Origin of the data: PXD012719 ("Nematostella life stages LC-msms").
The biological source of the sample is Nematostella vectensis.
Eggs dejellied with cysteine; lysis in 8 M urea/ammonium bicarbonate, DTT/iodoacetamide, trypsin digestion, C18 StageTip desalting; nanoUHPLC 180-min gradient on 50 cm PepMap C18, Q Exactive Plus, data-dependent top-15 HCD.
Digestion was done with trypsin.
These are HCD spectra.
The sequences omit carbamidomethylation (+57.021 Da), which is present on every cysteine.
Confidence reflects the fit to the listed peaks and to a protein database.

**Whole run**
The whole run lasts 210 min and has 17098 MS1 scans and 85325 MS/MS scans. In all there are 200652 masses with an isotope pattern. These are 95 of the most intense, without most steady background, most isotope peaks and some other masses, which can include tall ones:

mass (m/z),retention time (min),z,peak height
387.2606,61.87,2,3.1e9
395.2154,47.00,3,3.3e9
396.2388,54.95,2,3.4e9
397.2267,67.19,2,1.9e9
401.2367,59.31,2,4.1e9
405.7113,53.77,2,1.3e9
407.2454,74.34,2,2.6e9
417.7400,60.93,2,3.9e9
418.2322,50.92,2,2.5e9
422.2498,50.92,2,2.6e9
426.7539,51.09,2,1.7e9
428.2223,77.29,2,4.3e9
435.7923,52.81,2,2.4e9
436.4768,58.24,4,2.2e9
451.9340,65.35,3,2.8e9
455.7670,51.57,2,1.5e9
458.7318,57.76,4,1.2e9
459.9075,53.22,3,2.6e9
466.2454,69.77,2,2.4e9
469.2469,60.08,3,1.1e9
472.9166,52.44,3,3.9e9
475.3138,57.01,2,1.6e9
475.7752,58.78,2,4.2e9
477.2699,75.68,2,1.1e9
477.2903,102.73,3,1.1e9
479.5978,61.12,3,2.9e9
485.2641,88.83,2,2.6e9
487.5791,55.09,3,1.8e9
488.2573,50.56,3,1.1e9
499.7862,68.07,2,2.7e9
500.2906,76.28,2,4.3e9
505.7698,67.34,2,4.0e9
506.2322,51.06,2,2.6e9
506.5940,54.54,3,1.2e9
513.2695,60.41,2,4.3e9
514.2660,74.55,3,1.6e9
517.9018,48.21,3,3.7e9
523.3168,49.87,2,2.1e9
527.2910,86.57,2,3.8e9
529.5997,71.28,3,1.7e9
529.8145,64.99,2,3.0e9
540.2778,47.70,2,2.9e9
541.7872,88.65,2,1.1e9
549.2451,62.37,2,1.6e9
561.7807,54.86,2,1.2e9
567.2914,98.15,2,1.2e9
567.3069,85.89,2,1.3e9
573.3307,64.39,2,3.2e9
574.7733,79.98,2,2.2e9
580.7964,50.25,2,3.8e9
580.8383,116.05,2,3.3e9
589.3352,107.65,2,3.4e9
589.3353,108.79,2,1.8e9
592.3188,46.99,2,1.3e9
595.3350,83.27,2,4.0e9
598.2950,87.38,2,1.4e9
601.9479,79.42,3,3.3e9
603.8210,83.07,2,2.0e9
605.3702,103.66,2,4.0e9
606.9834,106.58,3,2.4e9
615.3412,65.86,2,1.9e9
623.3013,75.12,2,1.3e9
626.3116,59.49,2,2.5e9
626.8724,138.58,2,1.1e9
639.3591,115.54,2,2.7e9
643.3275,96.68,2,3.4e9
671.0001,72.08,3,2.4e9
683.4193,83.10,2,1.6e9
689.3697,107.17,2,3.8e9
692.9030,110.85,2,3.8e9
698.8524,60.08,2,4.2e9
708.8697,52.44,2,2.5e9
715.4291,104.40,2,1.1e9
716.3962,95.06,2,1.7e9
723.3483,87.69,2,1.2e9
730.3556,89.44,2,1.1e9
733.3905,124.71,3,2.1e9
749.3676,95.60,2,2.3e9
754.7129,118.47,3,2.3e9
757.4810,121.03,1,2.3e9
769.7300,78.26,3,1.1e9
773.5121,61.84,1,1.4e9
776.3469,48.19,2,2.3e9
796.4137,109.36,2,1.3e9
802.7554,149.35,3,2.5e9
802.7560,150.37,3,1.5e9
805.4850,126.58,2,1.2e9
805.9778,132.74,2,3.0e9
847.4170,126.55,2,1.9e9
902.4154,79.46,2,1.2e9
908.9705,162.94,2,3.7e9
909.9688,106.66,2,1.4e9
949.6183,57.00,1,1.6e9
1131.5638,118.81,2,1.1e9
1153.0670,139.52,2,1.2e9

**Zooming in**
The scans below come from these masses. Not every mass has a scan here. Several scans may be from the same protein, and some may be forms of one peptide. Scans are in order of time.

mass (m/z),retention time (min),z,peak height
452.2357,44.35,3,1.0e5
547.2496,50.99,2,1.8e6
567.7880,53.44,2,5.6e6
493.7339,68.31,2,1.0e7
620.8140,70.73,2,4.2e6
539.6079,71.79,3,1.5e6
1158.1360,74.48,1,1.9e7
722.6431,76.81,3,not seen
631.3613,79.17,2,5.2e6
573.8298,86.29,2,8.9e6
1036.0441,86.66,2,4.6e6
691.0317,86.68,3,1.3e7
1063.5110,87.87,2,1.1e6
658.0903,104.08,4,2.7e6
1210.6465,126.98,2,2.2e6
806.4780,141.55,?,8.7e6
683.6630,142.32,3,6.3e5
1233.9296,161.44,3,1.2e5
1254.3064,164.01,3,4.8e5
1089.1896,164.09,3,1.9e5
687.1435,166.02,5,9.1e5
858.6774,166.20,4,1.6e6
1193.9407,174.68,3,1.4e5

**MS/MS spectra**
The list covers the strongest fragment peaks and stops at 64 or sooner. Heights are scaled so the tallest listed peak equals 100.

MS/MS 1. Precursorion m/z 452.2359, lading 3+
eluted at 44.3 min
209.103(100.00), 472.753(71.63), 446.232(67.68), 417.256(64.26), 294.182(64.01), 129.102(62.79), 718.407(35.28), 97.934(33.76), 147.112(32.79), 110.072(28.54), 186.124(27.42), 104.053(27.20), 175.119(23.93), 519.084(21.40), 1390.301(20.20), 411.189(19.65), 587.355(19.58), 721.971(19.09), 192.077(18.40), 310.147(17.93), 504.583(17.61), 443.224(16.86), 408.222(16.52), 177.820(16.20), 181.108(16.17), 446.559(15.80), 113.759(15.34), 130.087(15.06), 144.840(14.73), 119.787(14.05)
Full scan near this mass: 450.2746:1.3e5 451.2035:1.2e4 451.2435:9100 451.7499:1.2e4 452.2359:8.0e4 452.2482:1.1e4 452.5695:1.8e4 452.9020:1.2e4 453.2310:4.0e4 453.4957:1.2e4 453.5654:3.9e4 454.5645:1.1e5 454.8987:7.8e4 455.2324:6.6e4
Ranking:
#1 AHTTPEMAVNKR - 99%
Assignments: 104.05 is imm M, 110.07 is imm H, 175.12 is y1, 181.11 is a2, 209.10 is b2, 294.18 is y5²⁺, 310.15 is b3, 411.19 is b8-H2O²⁺, 417.26 is y3, 446.23 is prec-H2O³⁺, 446.56 is prec-NH3³⁺, 472.75 is y8²⁺, 587.36 is y5, 718.41 is y6

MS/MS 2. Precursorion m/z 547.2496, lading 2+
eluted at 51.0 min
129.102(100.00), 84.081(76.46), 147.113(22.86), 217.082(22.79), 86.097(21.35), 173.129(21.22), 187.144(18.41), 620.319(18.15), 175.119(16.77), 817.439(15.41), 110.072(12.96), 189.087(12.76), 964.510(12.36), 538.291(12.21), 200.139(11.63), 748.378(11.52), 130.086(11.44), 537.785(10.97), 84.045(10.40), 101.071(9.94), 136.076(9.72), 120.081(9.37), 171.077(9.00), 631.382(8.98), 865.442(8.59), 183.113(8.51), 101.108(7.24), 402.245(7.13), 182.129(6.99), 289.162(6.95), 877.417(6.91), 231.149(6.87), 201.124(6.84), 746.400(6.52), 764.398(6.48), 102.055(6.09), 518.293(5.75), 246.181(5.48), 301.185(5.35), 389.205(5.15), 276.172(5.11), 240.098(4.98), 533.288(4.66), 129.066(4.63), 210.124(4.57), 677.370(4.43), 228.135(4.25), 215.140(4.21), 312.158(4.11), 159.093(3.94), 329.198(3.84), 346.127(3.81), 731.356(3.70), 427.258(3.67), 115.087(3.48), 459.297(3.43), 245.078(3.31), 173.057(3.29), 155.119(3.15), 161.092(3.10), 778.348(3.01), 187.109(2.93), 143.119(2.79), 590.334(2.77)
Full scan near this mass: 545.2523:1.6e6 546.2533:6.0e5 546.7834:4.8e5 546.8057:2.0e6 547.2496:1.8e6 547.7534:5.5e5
Ranking:
#1 TDEQSMLNR - 99%
Assignments: 84.05 is imm E-H2O, 86.10 is imm L/I, 101.07 is imm Q, 102.06 is imm E, 175.12 is y1, 189.09 is a2, 217.08 is b2, 289.16 is y2, 346.13 is b3, 402.25 is y3, 533.29 is y4, 620.32 is y5, 731.36 is y6-NH3, 748.38 is y6, 877.42 is y7

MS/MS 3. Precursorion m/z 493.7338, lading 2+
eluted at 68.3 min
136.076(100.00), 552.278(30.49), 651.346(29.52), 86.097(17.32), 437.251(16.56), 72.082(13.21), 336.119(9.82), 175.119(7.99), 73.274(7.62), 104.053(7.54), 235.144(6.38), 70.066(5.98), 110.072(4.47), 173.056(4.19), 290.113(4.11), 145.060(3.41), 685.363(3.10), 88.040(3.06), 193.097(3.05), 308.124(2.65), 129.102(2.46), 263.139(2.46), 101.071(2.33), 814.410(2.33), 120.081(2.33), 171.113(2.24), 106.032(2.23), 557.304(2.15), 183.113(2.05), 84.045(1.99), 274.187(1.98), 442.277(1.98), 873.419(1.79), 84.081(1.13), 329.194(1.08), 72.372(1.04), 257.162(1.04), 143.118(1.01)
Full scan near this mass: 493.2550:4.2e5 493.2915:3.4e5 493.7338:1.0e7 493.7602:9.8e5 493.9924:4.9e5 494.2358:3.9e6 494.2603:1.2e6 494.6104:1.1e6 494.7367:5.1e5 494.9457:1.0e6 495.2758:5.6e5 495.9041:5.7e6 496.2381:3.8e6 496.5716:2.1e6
Ranking:
#1 DGYVDYVR - 99%
Assignments: 72.08 is imm V, 88.04 is a1, 136.08 is imm Y, 145.06 is a2, 173.06 is b2, 175.12 is y1, 235.14 is int YV-CO, 257.16 is y2-NH3, 263.14 is int YV, 274.19 is y2, 308.12 is a3, 336.12 is b3, 437.25 is y3, 552.28 is y4, 651.35 is y5, 814.41 is y6

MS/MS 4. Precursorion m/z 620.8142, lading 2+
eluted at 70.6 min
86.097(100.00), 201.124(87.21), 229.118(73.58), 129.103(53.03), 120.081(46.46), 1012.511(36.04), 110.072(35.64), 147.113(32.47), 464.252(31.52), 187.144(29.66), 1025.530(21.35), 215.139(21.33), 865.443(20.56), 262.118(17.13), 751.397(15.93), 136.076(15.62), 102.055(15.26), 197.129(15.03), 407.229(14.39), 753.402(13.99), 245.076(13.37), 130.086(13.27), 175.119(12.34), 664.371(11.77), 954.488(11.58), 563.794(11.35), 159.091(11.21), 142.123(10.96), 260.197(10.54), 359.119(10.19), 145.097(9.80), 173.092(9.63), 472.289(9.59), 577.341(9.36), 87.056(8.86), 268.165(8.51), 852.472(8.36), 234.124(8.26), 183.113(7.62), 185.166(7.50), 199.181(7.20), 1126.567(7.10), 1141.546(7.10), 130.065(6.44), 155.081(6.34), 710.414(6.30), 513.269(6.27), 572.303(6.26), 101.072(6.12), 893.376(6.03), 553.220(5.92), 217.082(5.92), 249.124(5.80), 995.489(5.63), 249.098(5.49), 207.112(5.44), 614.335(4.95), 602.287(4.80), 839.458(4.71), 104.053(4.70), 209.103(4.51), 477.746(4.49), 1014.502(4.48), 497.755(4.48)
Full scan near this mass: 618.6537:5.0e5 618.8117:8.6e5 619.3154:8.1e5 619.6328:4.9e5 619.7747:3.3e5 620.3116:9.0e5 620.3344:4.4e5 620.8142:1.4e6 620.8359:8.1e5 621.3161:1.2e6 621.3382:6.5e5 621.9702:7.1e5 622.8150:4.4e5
Ranking:
#1 VEFNSSIGPYK - 99%
Assignments: 86.10 is imm L/I, 87.06 is imm N, 102.06 is imm E, 120.08 is imm F, 129.10 is y1-H2O, 130.09 is y1-NH3, 136.08 is imm Y, 147.11 is y1, 155.08 is int GP, 201.12 is a2, 229.12 is b2, 234.12 is int FN-CO, 262.12 is int FN, 268.17 is int IGP, 407.23 is y3, 464.25 is y4, 497.76 is y9-H2O²⁺, 577.34 is y5, 664.37 is y6, 751.40 is y7, 865.44 is y8, 995.49 is y9-NH3, 1012.51 is y9, 1141.55 is y10

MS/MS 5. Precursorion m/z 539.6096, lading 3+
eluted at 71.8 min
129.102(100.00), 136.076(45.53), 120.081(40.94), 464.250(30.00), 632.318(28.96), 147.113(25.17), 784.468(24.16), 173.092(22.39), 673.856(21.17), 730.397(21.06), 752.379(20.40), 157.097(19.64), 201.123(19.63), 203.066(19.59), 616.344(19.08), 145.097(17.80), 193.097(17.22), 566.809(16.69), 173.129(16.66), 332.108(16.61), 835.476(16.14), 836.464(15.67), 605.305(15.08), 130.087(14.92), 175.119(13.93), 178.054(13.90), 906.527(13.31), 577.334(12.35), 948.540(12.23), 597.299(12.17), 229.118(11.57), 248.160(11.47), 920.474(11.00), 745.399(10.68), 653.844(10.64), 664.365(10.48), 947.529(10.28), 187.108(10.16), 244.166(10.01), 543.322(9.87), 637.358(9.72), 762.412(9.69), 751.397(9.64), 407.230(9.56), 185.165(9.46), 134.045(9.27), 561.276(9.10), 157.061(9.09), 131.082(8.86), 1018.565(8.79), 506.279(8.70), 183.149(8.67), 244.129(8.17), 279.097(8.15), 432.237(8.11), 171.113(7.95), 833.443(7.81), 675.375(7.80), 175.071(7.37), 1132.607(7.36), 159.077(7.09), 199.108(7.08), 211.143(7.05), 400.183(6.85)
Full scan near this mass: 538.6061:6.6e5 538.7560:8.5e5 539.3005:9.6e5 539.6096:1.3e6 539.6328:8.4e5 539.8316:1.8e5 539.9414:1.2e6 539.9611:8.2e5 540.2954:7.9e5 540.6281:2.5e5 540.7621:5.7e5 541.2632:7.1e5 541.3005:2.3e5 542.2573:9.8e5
Against scan 4, the neutral mass is about 376.19 Da heavier. The peaks in common include that scan's y1, y3, y4, y5, y6 and y7. Moved by the same mass: that scan's b2 to 605.31 (b5 here).
Ranking:
#1 GYRVEFNSSIGPYK - 99%
Assignments: 120.08 is imm F, 129.10 is y1-H2O, 130.09 is y1-NH3, 136.08 is imm Y, 147.11 is y1, 193.10 is a2, 407.23 is y3, 464.25 is y4, 577.33 is y5, 605.31 is b5, 664.37 is y6, 751.40 is y7, 752.38 is b6
Likely also present: TPLLCISASGSDKLR (3+), giving 175.12 is y1, 199.11 is b2, 675.38 is y6, 762.41 is y7, 833.44 is y8, 920.47 is y9

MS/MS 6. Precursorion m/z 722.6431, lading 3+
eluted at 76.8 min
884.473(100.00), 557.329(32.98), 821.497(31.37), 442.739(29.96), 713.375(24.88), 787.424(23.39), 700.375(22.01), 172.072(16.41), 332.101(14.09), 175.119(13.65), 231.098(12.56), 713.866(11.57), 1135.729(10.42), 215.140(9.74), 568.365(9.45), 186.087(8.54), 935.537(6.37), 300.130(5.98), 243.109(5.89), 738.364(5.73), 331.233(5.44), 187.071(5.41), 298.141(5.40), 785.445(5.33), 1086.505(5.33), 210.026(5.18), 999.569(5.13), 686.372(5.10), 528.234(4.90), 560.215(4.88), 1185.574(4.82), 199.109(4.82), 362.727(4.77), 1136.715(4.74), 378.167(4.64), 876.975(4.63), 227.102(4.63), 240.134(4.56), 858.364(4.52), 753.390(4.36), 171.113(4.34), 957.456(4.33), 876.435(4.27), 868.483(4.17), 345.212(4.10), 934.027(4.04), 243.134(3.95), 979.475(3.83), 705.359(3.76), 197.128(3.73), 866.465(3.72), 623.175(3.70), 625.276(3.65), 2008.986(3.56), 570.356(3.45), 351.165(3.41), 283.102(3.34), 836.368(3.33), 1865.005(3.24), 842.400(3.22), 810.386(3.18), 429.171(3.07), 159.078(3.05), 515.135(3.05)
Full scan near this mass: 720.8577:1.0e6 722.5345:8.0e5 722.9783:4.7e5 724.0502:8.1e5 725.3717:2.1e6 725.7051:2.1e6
Ranking:
#1 NGCMCVGEGANMPTEPEAIK at M+1 - 90%
Assignments: 159.08 is int GE-CO, 171.11 is int PT-CO, 172.07 is b2, 186.09 is int AN, 187.07 is int GE, 199.11 is int PT, 227.10 is int EP, 231.10 is int TE, 243.11 is int GAN, 298.14 is int PEA, 331.23 is y3, 332.10 is b3, 442.74 is y8²⁺, 557.33 is y5, 623.18 is b5, 686.37 is y6, 787.42 is y7, 866.47 is y8-H2O, 884.47 is y8

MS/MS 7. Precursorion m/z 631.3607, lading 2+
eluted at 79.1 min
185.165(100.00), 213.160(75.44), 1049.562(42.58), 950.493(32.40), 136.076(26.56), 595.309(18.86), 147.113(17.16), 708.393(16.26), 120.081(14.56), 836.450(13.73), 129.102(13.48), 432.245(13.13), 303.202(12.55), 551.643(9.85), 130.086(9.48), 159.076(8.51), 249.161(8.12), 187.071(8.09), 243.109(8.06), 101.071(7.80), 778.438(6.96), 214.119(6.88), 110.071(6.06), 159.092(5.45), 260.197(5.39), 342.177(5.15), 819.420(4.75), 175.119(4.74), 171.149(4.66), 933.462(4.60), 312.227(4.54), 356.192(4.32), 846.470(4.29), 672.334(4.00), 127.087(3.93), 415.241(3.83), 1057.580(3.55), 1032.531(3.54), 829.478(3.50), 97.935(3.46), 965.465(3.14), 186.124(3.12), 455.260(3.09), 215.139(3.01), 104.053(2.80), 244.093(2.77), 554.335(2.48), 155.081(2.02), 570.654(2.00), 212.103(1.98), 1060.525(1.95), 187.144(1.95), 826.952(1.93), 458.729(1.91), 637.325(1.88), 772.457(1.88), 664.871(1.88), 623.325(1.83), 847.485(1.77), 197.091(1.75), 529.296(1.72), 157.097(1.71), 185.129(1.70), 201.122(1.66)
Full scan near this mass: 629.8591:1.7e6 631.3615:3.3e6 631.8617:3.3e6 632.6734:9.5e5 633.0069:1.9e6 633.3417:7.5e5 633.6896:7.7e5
Ranking:
#1 LVVNQLYEGVK - 99%
Assignments: 101.07 is imm Q, 129.10 is y1-H2O, 130.09 is y1-NH3, 136.08 is imm Y, 147.11 is y1, 157.10 is int GV, 159.08 is int EG-CO, 185.17 is a2, 186.12 is int VN-CO, 187.07 is int EG, 213.16 is b2, 214.12 is int VN, 243.11 is int NQ, 303.20 is y3, 312.23 is b3, 342.18 is int VNQ, 356.19 is int NQL, 432.25 is y4, 455.26 is int VNQL, 595.31 is y5, 708.39 is y6, 819.42 is y7-NH3, 836.45 is y7, 933.46 is y8-NH3, 950.49 is y8, 1032.53 is y9-NH3, 1049.56 is y9

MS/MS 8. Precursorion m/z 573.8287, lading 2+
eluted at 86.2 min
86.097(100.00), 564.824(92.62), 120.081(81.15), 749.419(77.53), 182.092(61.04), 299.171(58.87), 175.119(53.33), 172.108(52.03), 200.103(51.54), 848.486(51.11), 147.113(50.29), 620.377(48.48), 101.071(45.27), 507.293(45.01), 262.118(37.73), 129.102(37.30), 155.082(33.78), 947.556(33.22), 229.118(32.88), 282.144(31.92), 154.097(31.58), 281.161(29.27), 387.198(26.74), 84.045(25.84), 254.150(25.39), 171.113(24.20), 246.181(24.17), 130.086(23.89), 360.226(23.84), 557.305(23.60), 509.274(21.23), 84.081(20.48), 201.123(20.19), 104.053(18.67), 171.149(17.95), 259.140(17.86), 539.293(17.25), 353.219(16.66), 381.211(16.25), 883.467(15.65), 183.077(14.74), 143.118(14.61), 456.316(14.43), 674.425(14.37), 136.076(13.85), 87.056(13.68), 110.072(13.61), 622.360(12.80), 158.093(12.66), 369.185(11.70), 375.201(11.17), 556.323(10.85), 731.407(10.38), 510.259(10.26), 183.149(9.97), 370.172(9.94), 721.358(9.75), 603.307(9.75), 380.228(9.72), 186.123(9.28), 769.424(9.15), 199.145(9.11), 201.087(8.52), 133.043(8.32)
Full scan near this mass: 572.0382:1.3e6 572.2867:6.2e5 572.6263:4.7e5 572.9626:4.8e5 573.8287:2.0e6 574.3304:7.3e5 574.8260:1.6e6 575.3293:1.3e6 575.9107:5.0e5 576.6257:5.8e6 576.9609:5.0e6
Ranking:
#1 QAVVEIFNVK - 99%
Assignments: 84.05 is imm E-H2O, 84.08 is imm K-NH3, 86.10 is imm L/I, 87.06 is imm N, 101.07 is a1, 120.08 is imm F, 129.10 is y1-H2O, 130.09 is y1-NH3, 143.12 is int AV-CO, 147.11 is y1, 171.11 is int AV, 171.15 is int VV-CO, 172.11 is a2, 182.09 is b2-H2O, 183.08 is b2-NH3, 199.15 is int VV, 200.10 is b2, 201.12 is int VE-CO, 229.12 is int VE, 246.18 is y2, 262.12 is int FN, 281.16 is b3-H2O, 282.14 is b3-NH3, 299.17 is b3, 360.23 is y3, 375.20 is int IFN, 380.23 is b4-H2O, 381.21 is b4-NH3, 507.29 is y4, 509.27 is b5-H2O, 510.26 is b5-NH3, 564.82 is prec-H2O²⁺, 620.38 is y5, 622.36 is b6-H2O, 731.41 is y6-H2O, 749.42 is y6, 769.42 is b7-H2O, 848.49 is y7, 883.47 is b8-H2O, 947.56 is y8

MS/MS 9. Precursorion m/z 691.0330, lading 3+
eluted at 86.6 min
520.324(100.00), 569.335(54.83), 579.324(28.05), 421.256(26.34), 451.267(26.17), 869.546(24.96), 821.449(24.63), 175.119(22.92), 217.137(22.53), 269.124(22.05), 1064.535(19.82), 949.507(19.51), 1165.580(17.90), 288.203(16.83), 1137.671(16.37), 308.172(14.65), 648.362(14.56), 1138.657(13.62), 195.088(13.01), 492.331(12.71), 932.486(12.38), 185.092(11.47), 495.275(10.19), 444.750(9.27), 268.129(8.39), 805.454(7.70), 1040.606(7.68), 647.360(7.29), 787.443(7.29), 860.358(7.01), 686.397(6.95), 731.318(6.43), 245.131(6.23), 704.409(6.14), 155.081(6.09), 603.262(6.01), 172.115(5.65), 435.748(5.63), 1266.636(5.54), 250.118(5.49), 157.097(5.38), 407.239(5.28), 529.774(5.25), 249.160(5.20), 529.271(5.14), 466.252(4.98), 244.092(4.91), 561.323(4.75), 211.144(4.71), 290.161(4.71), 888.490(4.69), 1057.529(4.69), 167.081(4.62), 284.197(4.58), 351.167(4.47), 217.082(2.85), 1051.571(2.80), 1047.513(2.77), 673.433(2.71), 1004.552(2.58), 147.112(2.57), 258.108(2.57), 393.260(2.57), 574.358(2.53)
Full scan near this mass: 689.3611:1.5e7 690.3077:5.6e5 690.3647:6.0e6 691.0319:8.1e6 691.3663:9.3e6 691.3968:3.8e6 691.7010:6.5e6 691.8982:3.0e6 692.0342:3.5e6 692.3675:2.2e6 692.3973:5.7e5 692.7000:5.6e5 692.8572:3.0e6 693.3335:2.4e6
Ranking:
#1 HGLLVPSTTTDQELQYIR - 99%
Assignments: 157.10 is int PS-CO, 167.08 is int PS-H2O, 175.12 is y1, 185.09 is int PS, 195.09 is b2, 217.08 is int TD, 244.09 is int DQ, 258.11 is int QE, 284.20 is int GLL, 288.20 is y2, 308.17 is b3, 393.26 is a4, 421.26 is b4, 444.75 is b9-H2O²⁺, 451.27 is y3, 466.25 is y7-H2O²⁺, 492.33 is a5, 495.28 is b10-H2O²⁺, 520.32 is b5, 579.32 is y4, 603.26 is int PSTTTD, 686.40 is b7-H2O, 704.41 is b7, 787.44 is b8-H2O, 805.45 is b8, 821.45 is y6, 888.49 is b9-H2O, 932.49 is y7-NH3, 949.51 is y7, 1047.51 is y8-NH3, 1064.54 is y8, 1165.58 is y9, 1266.64 is y10

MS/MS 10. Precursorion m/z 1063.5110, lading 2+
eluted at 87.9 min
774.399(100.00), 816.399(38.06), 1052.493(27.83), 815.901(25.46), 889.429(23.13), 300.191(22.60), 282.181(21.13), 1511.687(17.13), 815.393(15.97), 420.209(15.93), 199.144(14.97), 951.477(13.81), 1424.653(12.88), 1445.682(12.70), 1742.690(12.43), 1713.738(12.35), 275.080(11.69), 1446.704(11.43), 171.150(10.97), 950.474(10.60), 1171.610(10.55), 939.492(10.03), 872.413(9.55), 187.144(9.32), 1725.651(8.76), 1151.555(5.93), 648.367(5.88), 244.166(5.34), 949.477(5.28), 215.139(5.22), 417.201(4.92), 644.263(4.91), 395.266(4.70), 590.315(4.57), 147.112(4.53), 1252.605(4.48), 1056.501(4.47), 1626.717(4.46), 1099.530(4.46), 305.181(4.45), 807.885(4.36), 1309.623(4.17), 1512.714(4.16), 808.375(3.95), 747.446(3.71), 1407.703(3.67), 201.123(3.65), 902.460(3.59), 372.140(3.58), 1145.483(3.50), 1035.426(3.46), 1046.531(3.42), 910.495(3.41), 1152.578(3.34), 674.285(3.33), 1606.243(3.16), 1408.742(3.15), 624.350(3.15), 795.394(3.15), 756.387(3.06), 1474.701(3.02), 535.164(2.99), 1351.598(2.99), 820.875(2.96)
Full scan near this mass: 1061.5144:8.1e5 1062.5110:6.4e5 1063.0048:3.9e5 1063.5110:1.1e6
Ranking:
#1 VVTLSDSN(deam)GTVYDPSGIDSAK - 99%
Assignments: 147.11 is y1, 171.15 is a2, 187.14 is int TL-CO, 199.14 is b2, 201.12 is y2-NH3, 215.14 is int TL, 282.18 is b3-H2O, 300.19 is b3, 305.18 is y3, 395.27 is b4-H2O, 420.21 is y4, 590.32 is y6, 756.39 is y8-H2O, 774.40 is y8, 889.43 is y9, 1052.49 is y10, 1151.56 is y11, 1252.61 is y12, 1309.62 is y13, 1424.65 is y14, 1511.69 is y15, 1626.72 is y16, 1713.74 is y17

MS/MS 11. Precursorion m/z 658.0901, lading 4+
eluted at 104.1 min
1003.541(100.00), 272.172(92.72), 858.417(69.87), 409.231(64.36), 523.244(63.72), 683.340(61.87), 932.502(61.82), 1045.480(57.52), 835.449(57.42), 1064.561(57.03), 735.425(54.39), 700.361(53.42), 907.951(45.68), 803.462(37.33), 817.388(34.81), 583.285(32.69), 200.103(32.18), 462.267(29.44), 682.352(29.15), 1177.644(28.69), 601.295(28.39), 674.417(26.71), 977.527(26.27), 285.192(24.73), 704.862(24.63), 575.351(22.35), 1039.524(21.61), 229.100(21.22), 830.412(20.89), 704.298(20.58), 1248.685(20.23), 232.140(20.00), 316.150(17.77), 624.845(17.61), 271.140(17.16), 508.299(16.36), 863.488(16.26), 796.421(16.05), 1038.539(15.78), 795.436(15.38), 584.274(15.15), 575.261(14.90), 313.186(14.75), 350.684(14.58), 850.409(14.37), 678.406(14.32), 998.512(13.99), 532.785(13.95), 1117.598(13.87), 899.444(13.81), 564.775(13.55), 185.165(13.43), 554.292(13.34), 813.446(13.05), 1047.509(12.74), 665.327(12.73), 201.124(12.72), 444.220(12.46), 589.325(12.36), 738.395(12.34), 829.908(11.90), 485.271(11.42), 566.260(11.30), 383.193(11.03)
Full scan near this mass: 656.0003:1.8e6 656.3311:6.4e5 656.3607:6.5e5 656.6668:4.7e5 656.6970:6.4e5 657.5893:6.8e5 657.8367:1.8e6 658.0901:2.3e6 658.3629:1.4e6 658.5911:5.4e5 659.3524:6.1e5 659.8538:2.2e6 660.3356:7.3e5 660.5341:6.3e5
Ranking:
#1 QSLASNVLVGSYCALSNQGGLVHPR at M+2 - 99%
Assignments: 201.12 is int SL, 272.17 is y2, 383.19 is b4-NH3, 409.23 is y3, 508.30 is y4, 532.79 is y10²⁺, 583.29 is b6-H2O, 584.27 is b6-NH3, 589.33 is y11²⁺, 601.30 is b6, 624.85 is y12²⁺, 678.41 is y6, 682.35 is b7-H2O, 683.34 is b7-NH3, 700.36 is b7, 704.86 is y13²⁺, 735.43 is y7, 795.44 is b8-H2O, 796.42 is b8-NH3, 813.45 is b8, 829.91 is y15²⁺, 830.41 is y15²⁺ M+1, 858.42 is y16²⁺, 863.49 is y8, 899.44 is y17-NH3²⁺, 907.95 is y17²⁺, 977.53 is y9, 1064.56 is y10, 1177.64 is y11, 1248.69 is y12

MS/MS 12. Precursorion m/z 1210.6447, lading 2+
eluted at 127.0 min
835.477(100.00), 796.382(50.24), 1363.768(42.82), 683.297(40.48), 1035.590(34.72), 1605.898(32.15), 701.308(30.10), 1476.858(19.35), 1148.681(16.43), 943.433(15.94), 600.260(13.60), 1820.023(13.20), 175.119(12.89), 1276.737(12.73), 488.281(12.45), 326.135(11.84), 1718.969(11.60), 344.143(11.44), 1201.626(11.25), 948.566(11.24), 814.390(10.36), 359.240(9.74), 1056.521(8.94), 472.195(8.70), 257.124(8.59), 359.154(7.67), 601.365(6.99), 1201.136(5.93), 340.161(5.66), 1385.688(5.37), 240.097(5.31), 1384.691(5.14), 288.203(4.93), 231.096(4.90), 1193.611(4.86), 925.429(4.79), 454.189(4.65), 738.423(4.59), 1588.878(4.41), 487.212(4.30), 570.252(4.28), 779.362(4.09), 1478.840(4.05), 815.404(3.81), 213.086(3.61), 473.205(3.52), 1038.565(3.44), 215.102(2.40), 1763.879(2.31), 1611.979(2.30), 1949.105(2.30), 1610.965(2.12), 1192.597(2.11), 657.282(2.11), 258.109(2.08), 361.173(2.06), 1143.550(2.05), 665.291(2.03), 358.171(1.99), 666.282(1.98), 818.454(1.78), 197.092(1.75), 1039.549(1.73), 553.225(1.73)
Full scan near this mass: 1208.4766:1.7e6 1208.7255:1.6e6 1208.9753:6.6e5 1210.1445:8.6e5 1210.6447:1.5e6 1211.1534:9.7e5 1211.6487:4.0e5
Ranking:
#1 (carb)-ATEQQTIEISQLSLPHLEALR - 80%
Assignments: 175.12 is y1, 213.09 is int TE-H2O, 231.10 is int TE, 240.10 is int EQ-H2O, 257.12 is int QQ, 258.11 is int EQ, 288.20 is y2, 340.16 is int QQT-H2O, 358.17 is int QQT, 359.15 is int TEQ, 359.24 is y3, 473.21 is b4, 487.21 is int TEQQ, 488.28 is y4, 601.37 is y5, 738.42 is y6, 818.45 is y7-NH3, 835.48 is y7, 948.57 is y8, 1035.59 is y9, 1038.57 is y18²⁺, 1148.68 is y10, 1201.63 is prec-H2O²⁺, 1276.74 is y11, 1363.77 is y12, 1385.69 is b12, 1476.86 is y13, 1588.88 is y14-NH3, 1605.90 is y14, 1718.97 is y15, 1820.02 is y16

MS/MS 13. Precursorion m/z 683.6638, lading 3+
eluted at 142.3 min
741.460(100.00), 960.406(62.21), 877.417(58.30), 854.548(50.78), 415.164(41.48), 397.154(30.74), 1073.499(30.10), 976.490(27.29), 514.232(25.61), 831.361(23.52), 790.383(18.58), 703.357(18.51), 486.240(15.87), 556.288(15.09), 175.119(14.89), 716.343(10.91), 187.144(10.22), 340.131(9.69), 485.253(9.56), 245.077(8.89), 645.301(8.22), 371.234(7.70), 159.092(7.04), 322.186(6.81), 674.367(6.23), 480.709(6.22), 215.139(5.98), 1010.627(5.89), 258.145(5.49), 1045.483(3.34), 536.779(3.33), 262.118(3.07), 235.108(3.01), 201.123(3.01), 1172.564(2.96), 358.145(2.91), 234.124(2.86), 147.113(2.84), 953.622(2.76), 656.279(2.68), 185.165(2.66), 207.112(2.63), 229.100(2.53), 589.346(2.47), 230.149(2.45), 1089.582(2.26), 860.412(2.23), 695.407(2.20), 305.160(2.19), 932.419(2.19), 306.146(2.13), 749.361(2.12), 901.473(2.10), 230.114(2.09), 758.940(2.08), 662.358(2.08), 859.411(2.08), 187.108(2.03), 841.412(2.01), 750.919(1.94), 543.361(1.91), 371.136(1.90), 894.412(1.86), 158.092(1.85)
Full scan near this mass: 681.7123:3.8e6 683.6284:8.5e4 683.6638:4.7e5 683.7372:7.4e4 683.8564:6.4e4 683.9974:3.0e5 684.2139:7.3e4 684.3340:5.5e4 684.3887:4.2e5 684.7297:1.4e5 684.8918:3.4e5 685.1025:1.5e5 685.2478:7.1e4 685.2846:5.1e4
Ranking:
#1 RLEDMADEIVSSFAYFR - 99%
Assignments: 158.09 is y1-NH3, 175.12 is y1, 187.11 is int VS, 207.11 is int SF-CO, 235.11 is int SF, 245.08 is int ED, 305.16 is y2-NH3, 306.15 is int SFA, 322.19 is y2, 371.23 is a3, 480.71 is b8²⁺, 485.25 is y3, 536.78 is y9-NH3²⁺, 556.29 is y4, 645.30 is b5, 703.36 is y5, 716.34 is b6, 790.38 is y6, 831.36 is b7, 859.41 is y7-H2O, 860.41 is y7-H2O M+1, 877.42 is y7, 932.42 is a8, 960.41 is b8, 976.49 is y8, 1073.50 is b9, 1089.58 is y9, 1172.56 is b10

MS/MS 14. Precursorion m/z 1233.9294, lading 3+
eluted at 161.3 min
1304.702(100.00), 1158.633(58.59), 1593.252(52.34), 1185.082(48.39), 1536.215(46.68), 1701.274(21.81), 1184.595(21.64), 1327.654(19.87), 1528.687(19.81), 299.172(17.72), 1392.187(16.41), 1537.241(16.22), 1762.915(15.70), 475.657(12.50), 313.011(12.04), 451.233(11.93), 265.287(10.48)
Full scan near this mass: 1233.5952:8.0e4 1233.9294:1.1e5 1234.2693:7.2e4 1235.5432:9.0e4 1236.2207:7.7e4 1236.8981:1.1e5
Ranking:
#1 LNASQLCEEWVAFSQ(deam)ALEDSDPTLATLEKFER at M+1 - 30%
#2 LNASQLCEEWVAFSQALEDSDPTLATLEKFER at M+2 - 25%
Deamidation and a 13C precursor both add about 1 Da.
Assignments (best match): 299.17 is b3, 451.23 is y3, 1185.08 is y21²⁺, 1327.65 is y23²⁺, 1392.19 is y24²⁺, 1593.25 is y27²⁺

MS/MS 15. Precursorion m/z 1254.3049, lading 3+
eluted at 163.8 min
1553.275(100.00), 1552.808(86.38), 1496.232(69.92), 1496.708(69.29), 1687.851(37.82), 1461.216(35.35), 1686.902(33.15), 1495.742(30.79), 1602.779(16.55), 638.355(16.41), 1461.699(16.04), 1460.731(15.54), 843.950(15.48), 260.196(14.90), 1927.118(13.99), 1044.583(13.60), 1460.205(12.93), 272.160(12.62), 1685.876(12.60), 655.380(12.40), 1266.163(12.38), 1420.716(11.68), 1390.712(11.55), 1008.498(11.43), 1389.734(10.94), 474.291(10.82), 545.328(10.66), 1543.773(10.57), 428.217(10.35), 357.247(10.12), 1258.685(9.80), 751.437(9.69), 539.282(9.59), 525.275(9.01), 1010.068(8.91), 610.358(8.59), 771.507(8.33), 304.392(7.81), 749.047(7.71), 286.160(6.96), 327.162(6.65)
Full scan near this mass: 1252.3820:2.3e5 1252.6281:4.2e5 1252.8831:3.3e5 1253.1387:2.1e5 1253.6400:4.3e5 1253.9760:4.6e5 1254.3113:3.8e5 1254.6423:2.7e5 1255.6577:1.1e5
Ranking:
#1 LSALGNVIACNDYVALTHLDLDMETQEILADVLK at M+3 - 70%
#2 LSALGNVIACN(deam)DYVALTHLDLDMETQEILADVLK at M+2 - 15%
Deamidation and a 13C precursor both add about 1 Da.
Assignments (best match): 260.20 is y2, 272.16 is b3, 474.29 is y4, 539.28 is b6-NH3, 545.33 is y5, 638.36 is b7-NH3, 655.38 is b7, 751.44 is b8-NH3, 771.51 is y7, 1258.69 is y11, 1389.73 is y12, 1460.21 is y25²⁺, 1495.74 is y26²⁺, 1496.23 is y26²⁺ M+1, 1543.77 is b15-H2O

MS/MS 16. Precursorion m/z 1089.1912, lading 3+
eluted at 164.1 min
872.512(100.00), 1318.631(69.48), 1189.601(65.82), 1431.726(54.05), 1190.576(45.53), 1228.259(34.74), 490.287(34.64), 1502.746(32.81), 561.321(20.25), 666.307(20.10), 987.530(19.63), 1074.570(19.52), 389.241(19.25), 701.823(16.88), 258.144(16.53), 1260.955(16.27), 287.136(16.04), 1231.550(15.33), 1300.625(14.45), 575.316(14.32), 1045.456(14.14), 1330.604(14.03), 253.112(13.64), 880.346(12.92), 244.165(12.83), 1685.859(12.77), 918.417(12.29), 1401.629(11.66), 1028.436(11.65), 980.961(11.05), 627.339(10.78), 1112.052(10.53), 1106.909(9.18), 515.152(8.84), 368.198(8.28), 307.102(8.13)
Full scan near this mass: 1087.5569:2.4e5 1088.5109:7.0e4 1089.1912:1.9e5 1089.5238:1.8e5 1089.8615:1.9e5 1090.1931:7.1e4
Ranking:
#1 LNASQLCEEWVAFSQALEDSDPTLATLEK - 99%
Assignments: 258.14 is y2-H2O, 287.14 is int ASQ, 368.20 is b4-H2O, 389.24 is y3, 490.29 is y4, 561.32 is y5, 627.34 is b6, 872.51 is y8, 987.53 is y9, 1028.44 is b9-NH3, 1045.46 is b9, 1074.57 is y10, 1189.60 is y11, 1231.55 is b10, 1300.63 is y12-H2O, 1318.63 is y12, 1330.60 is b11, 1401.63 is b12, 1431.73 is y13, 1502.75 is y14

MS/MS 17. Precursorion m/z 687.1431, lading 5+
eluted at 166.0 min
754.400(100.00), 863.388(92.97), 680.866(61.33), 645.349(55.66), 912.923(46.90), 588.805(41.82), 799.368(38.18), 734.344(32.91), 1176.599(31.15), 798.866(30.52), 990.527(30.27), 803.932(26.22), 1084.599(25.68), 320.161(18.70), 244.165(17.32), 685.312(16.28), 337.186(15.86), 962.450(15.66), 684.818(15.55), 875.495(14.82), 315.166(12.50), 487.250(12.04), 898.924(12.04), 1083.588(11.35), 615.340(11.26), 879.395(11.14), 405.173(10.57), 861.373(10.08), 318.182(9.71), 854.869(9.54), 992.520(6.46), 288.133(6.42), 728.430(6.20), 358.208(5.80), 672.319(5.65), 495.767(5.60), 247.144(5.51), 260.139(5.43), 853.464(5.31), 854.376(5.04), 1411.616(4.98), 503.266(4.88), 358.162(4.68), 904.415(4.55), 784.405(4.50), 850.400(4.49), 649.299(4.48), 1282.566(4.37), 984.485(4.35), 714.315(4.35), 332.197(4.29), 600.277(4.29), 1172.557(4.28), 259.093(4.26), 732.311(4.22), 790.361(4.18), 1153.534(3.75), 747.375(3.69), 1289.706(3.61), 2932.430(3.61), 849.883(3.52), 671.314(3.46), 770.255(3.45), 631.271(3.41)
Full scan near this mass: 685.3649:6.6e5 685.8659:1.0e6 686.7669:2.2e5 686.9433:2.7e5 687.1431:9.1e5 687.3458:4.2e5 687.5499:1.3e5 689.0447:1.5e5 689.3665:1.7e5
Ranking:
#1 AKDPQESEFHQAVEEVVFAIWDFLKENPK at M+1 - 99%
Assignments: 244.17 is y2, 247.14 is int VF, 259.09 is int EE, 315.17 is b3, 318.18 is int VFA, 332.20 is int FAI, 358.16 is int VEE, 358.21 is y3, 487.25 is y4, 495.77 is y8²⁺, 503.27 is y12³⁺, 588.81 is y9²⁺, 615.34 is y5, 645.35 is y10²⁺, 649.30 is b11²⁺, 680.87 is y11²⁺, 684.82 is b12²⁺, 728.43 is y6, 734.34 is b13²⁺, 754.40 is y12²⁺, 790.36 is b14-NH3²⁺, 798.87 is b14²⁺, 799.37 is b14²⁺ M+1, 803.93 is y13²⁺, 853.46 is y14²⁺, 854.38 is b15-H2O²⁺, 854.87 is b15-NH3²⁺, 863.39 is b15²⁺, 875.50 is y7, 904.42 is b16-NH3²⁺, 912.92 is b16²⁺, 962.45 is b17²⁺, 990.53 is y8, 1176.60 is y9

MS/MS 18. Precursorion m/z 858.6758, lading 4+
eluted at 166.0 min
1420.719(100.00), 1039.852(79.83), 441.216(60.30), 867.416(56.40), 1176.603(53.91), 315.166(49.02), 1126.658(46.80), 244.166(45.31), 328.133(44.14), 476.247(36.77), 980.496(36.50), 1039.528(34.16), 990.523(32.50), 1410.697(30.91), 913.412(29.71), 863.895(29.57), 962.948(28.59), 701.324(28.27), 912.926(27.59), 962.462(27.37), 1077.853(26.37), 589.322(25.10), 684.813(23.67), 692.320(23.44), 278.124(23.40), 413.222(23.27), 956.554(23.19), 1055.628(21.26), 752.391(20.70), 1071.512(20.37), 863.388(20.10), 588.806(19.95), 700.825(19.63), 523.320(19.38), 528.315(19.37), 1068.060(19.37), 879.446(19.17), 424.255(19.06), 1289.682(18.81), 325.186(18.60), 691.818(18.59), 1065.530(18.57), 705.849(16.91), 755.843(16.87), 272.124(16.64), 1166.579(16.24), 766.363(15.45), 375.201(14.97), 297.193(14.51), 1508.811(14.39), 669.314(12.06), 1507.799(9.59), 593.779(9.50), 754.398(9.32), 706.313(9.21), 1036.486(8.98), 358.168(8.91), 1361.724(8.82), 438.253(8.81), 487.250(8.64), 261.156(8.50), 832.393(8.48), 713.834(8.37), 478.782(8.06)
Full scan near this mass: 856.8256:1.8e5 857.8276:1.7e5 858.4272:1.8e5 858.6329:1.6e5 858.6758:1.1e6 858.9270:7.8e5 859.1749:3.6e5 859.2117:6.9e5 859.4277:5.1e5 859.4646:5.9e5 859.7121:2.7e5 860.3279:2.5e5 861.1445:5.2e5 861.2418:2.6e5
Ranking:
#1 AKDPQESEFHQAVEEVVFAIWDFLKENPK at M+1 - 70%
Assignments: 244.17 is y2, 315.17 is b3, 438.25 is y7²⁺, 487.25 is y4, 588.81 is y9²⁺, 669.31 is b6, 684.81 is b12²⁺, 754.40 is y12²⁺, 863.39 is b15²⁺, 863.90 is b15²⁺ M+1, 912.93 is b16²⁺, 962.46 is b17²⁺, 990.52 is y8, 1039.53 is y26³⁺, 1071.51 is b19²⁺, 1077.85 is y27³⁺, 1176.60 is y9, 1289.68 is y10, 1507.80 is y12, 1508.81 is y12 M+1

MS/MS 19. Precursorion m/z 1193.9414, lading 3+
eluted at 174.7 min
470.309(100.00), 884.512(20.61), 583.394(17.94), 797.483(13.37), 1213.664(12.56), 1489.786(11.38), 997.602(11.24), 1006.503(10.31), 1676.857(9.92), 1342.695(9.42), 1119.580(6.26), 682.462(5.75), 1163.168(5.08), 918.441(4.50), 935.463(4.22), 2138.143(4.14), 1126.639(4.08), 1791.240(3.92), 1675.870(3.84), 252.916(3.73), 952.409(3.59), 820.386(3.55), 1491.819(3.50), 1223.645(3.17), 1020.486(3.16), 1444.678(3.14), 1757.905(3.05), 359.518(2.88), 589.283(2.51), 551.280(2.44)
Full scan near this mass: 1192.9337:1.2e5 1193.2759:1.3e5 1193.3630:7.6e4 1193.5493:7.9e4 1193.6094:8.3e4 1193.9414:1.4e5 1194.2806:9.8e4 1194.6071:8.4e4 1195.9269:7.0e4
Ranking:
#1 LTNAYCLVAIGATENFYSVFESELSDVIPVVR at M+3 - 85%
Assignments: 470.31 is y4, 583.39 is y5, 682.46 is y6, 797.48 is y7, 884.51 is y8, 918.44 is b8-NH3, 935.46 is b8, 997.60 is y9, 1006.50 is b9, 1119.58 is b10, 1126.64 is y10, 1213.66 is y11, 1342.70 is y12, 1489.79 is y13, 1675.87 is y15

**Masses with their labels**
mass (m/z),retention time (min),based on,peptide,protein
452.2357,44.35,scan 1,AHTTPEMAVNKR,DNA polymerase alpha subunit B (A7S4W9)
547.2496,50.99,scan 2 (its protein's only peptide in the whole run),TDEQSMLNR,Ragulator complex protein LAMTOR1 (A7RFI0) (rests on one peptide)
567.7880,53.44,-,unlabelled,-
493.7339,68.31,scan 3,DGYVDYVR,Glutamate dehydrogenase (A7SE06)
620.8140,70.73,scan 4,VEFNSSIGPYK,Glutamate dehydrogenase (A7SE06)
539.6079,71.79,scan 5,GYRVEFNSSIGPYK,Glutamate dehydrogenase (A7SE06)
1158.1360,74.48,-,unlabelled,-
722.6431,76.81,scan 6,NGCMCVGEGANMPTEPEAIK at M+1,Glutamate dehydrogenase (A7SE06)
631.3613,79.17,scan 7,LVVNQLYEGVK,DNA polymerase alpha subunit B (A7S4W9)
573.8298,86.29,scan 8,QAVVEIFNVK,Prefoldin subunit 5 (A7RUT5)
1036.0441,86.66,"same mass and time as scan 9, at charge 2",HGLLVPSTTTDQELQYIR,EIF6
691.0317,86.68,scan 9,HGLLVPSTTTDQELQYIR,EIF6
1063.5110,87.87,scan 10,VVTLSDSN(deam)GTVYDPSGIDSAK,Glutamate dehydrogenase (A7SE06)
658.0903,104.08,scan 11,QSLASNVLVGSYCALSNQGGLVHPR at M+2,EIF6
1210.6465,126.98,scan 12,(carb)-ATEQQTIEISQLSLPHLEALR (uncertain),"Prefoldin subunit 5 (A7RUT5), if the peptide is right"
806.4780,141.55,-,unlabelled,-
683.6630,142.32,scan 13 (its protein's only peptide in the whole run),RLEDMADEIVSSFAYFR,GOLD domain-containing protein (A7S4Z4) (rests on one peptide)
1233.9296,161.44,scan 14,LNASQLCEEWVAFSQ(deam)ALEDSDPTLATLEKFER at M+1 (only a guess),"DNA polymerase alpha subunit B (A7S4W9), if the peptide is right"
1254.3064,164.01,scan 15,LSALGNVIACNDYVALTHLDLDMETQEILADVLK at M+3 (uncertain),EIF6
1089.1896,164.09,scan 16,LNASQLCEEWVAFSQALEDSDPTLATLEK,DNA polymerase alpha subunit B (A7S4W9)
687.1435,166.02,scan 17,AKDPQESEFHQAVEEVVFAIWDFLKENPK at M+1,Glutamate dehydrogenase (A7SE06)
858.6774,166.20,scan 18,AKDPQESEFHQAVEEVVFAIWDFLKENPK at M+1 (uncertain),"Glutamate dehydrogenase (A7SE06), if the peptide is right"
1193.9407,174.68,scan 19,LTNAYCLVAIGATENFYSVFESELSDVIPVVR at M+3,EIF6

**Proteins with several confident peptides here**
- Scans 1, 7 and 16: 3 peptides of DNA polymerase alpha subunit B (NEMVEDRAFT_v1g166478, A7S4W9). These scans cover residues 36-64, 122-133 and 316-326 of its 607 residues. Scan 14 may belong here too.
- Scans 3, 4, 5, 6, 10 and 17: 6 peptides of Glutamate dehydrogenase (NEMVEDRAFT_v1g169502, A7SE06). These scans cover residues 17-45, 80-93, 259-279, 339-358 and 422-429 of its 449 residues. Scan 18 may belong here too.
- Scans 9, 11, 15 and 19: 4 peptides of Eukaryotic translation initiation factor 6 (EIF6, A7RHF7). These scans cover residues 19-50, 68-85, 101-134 and 140-164 of its 236 residues.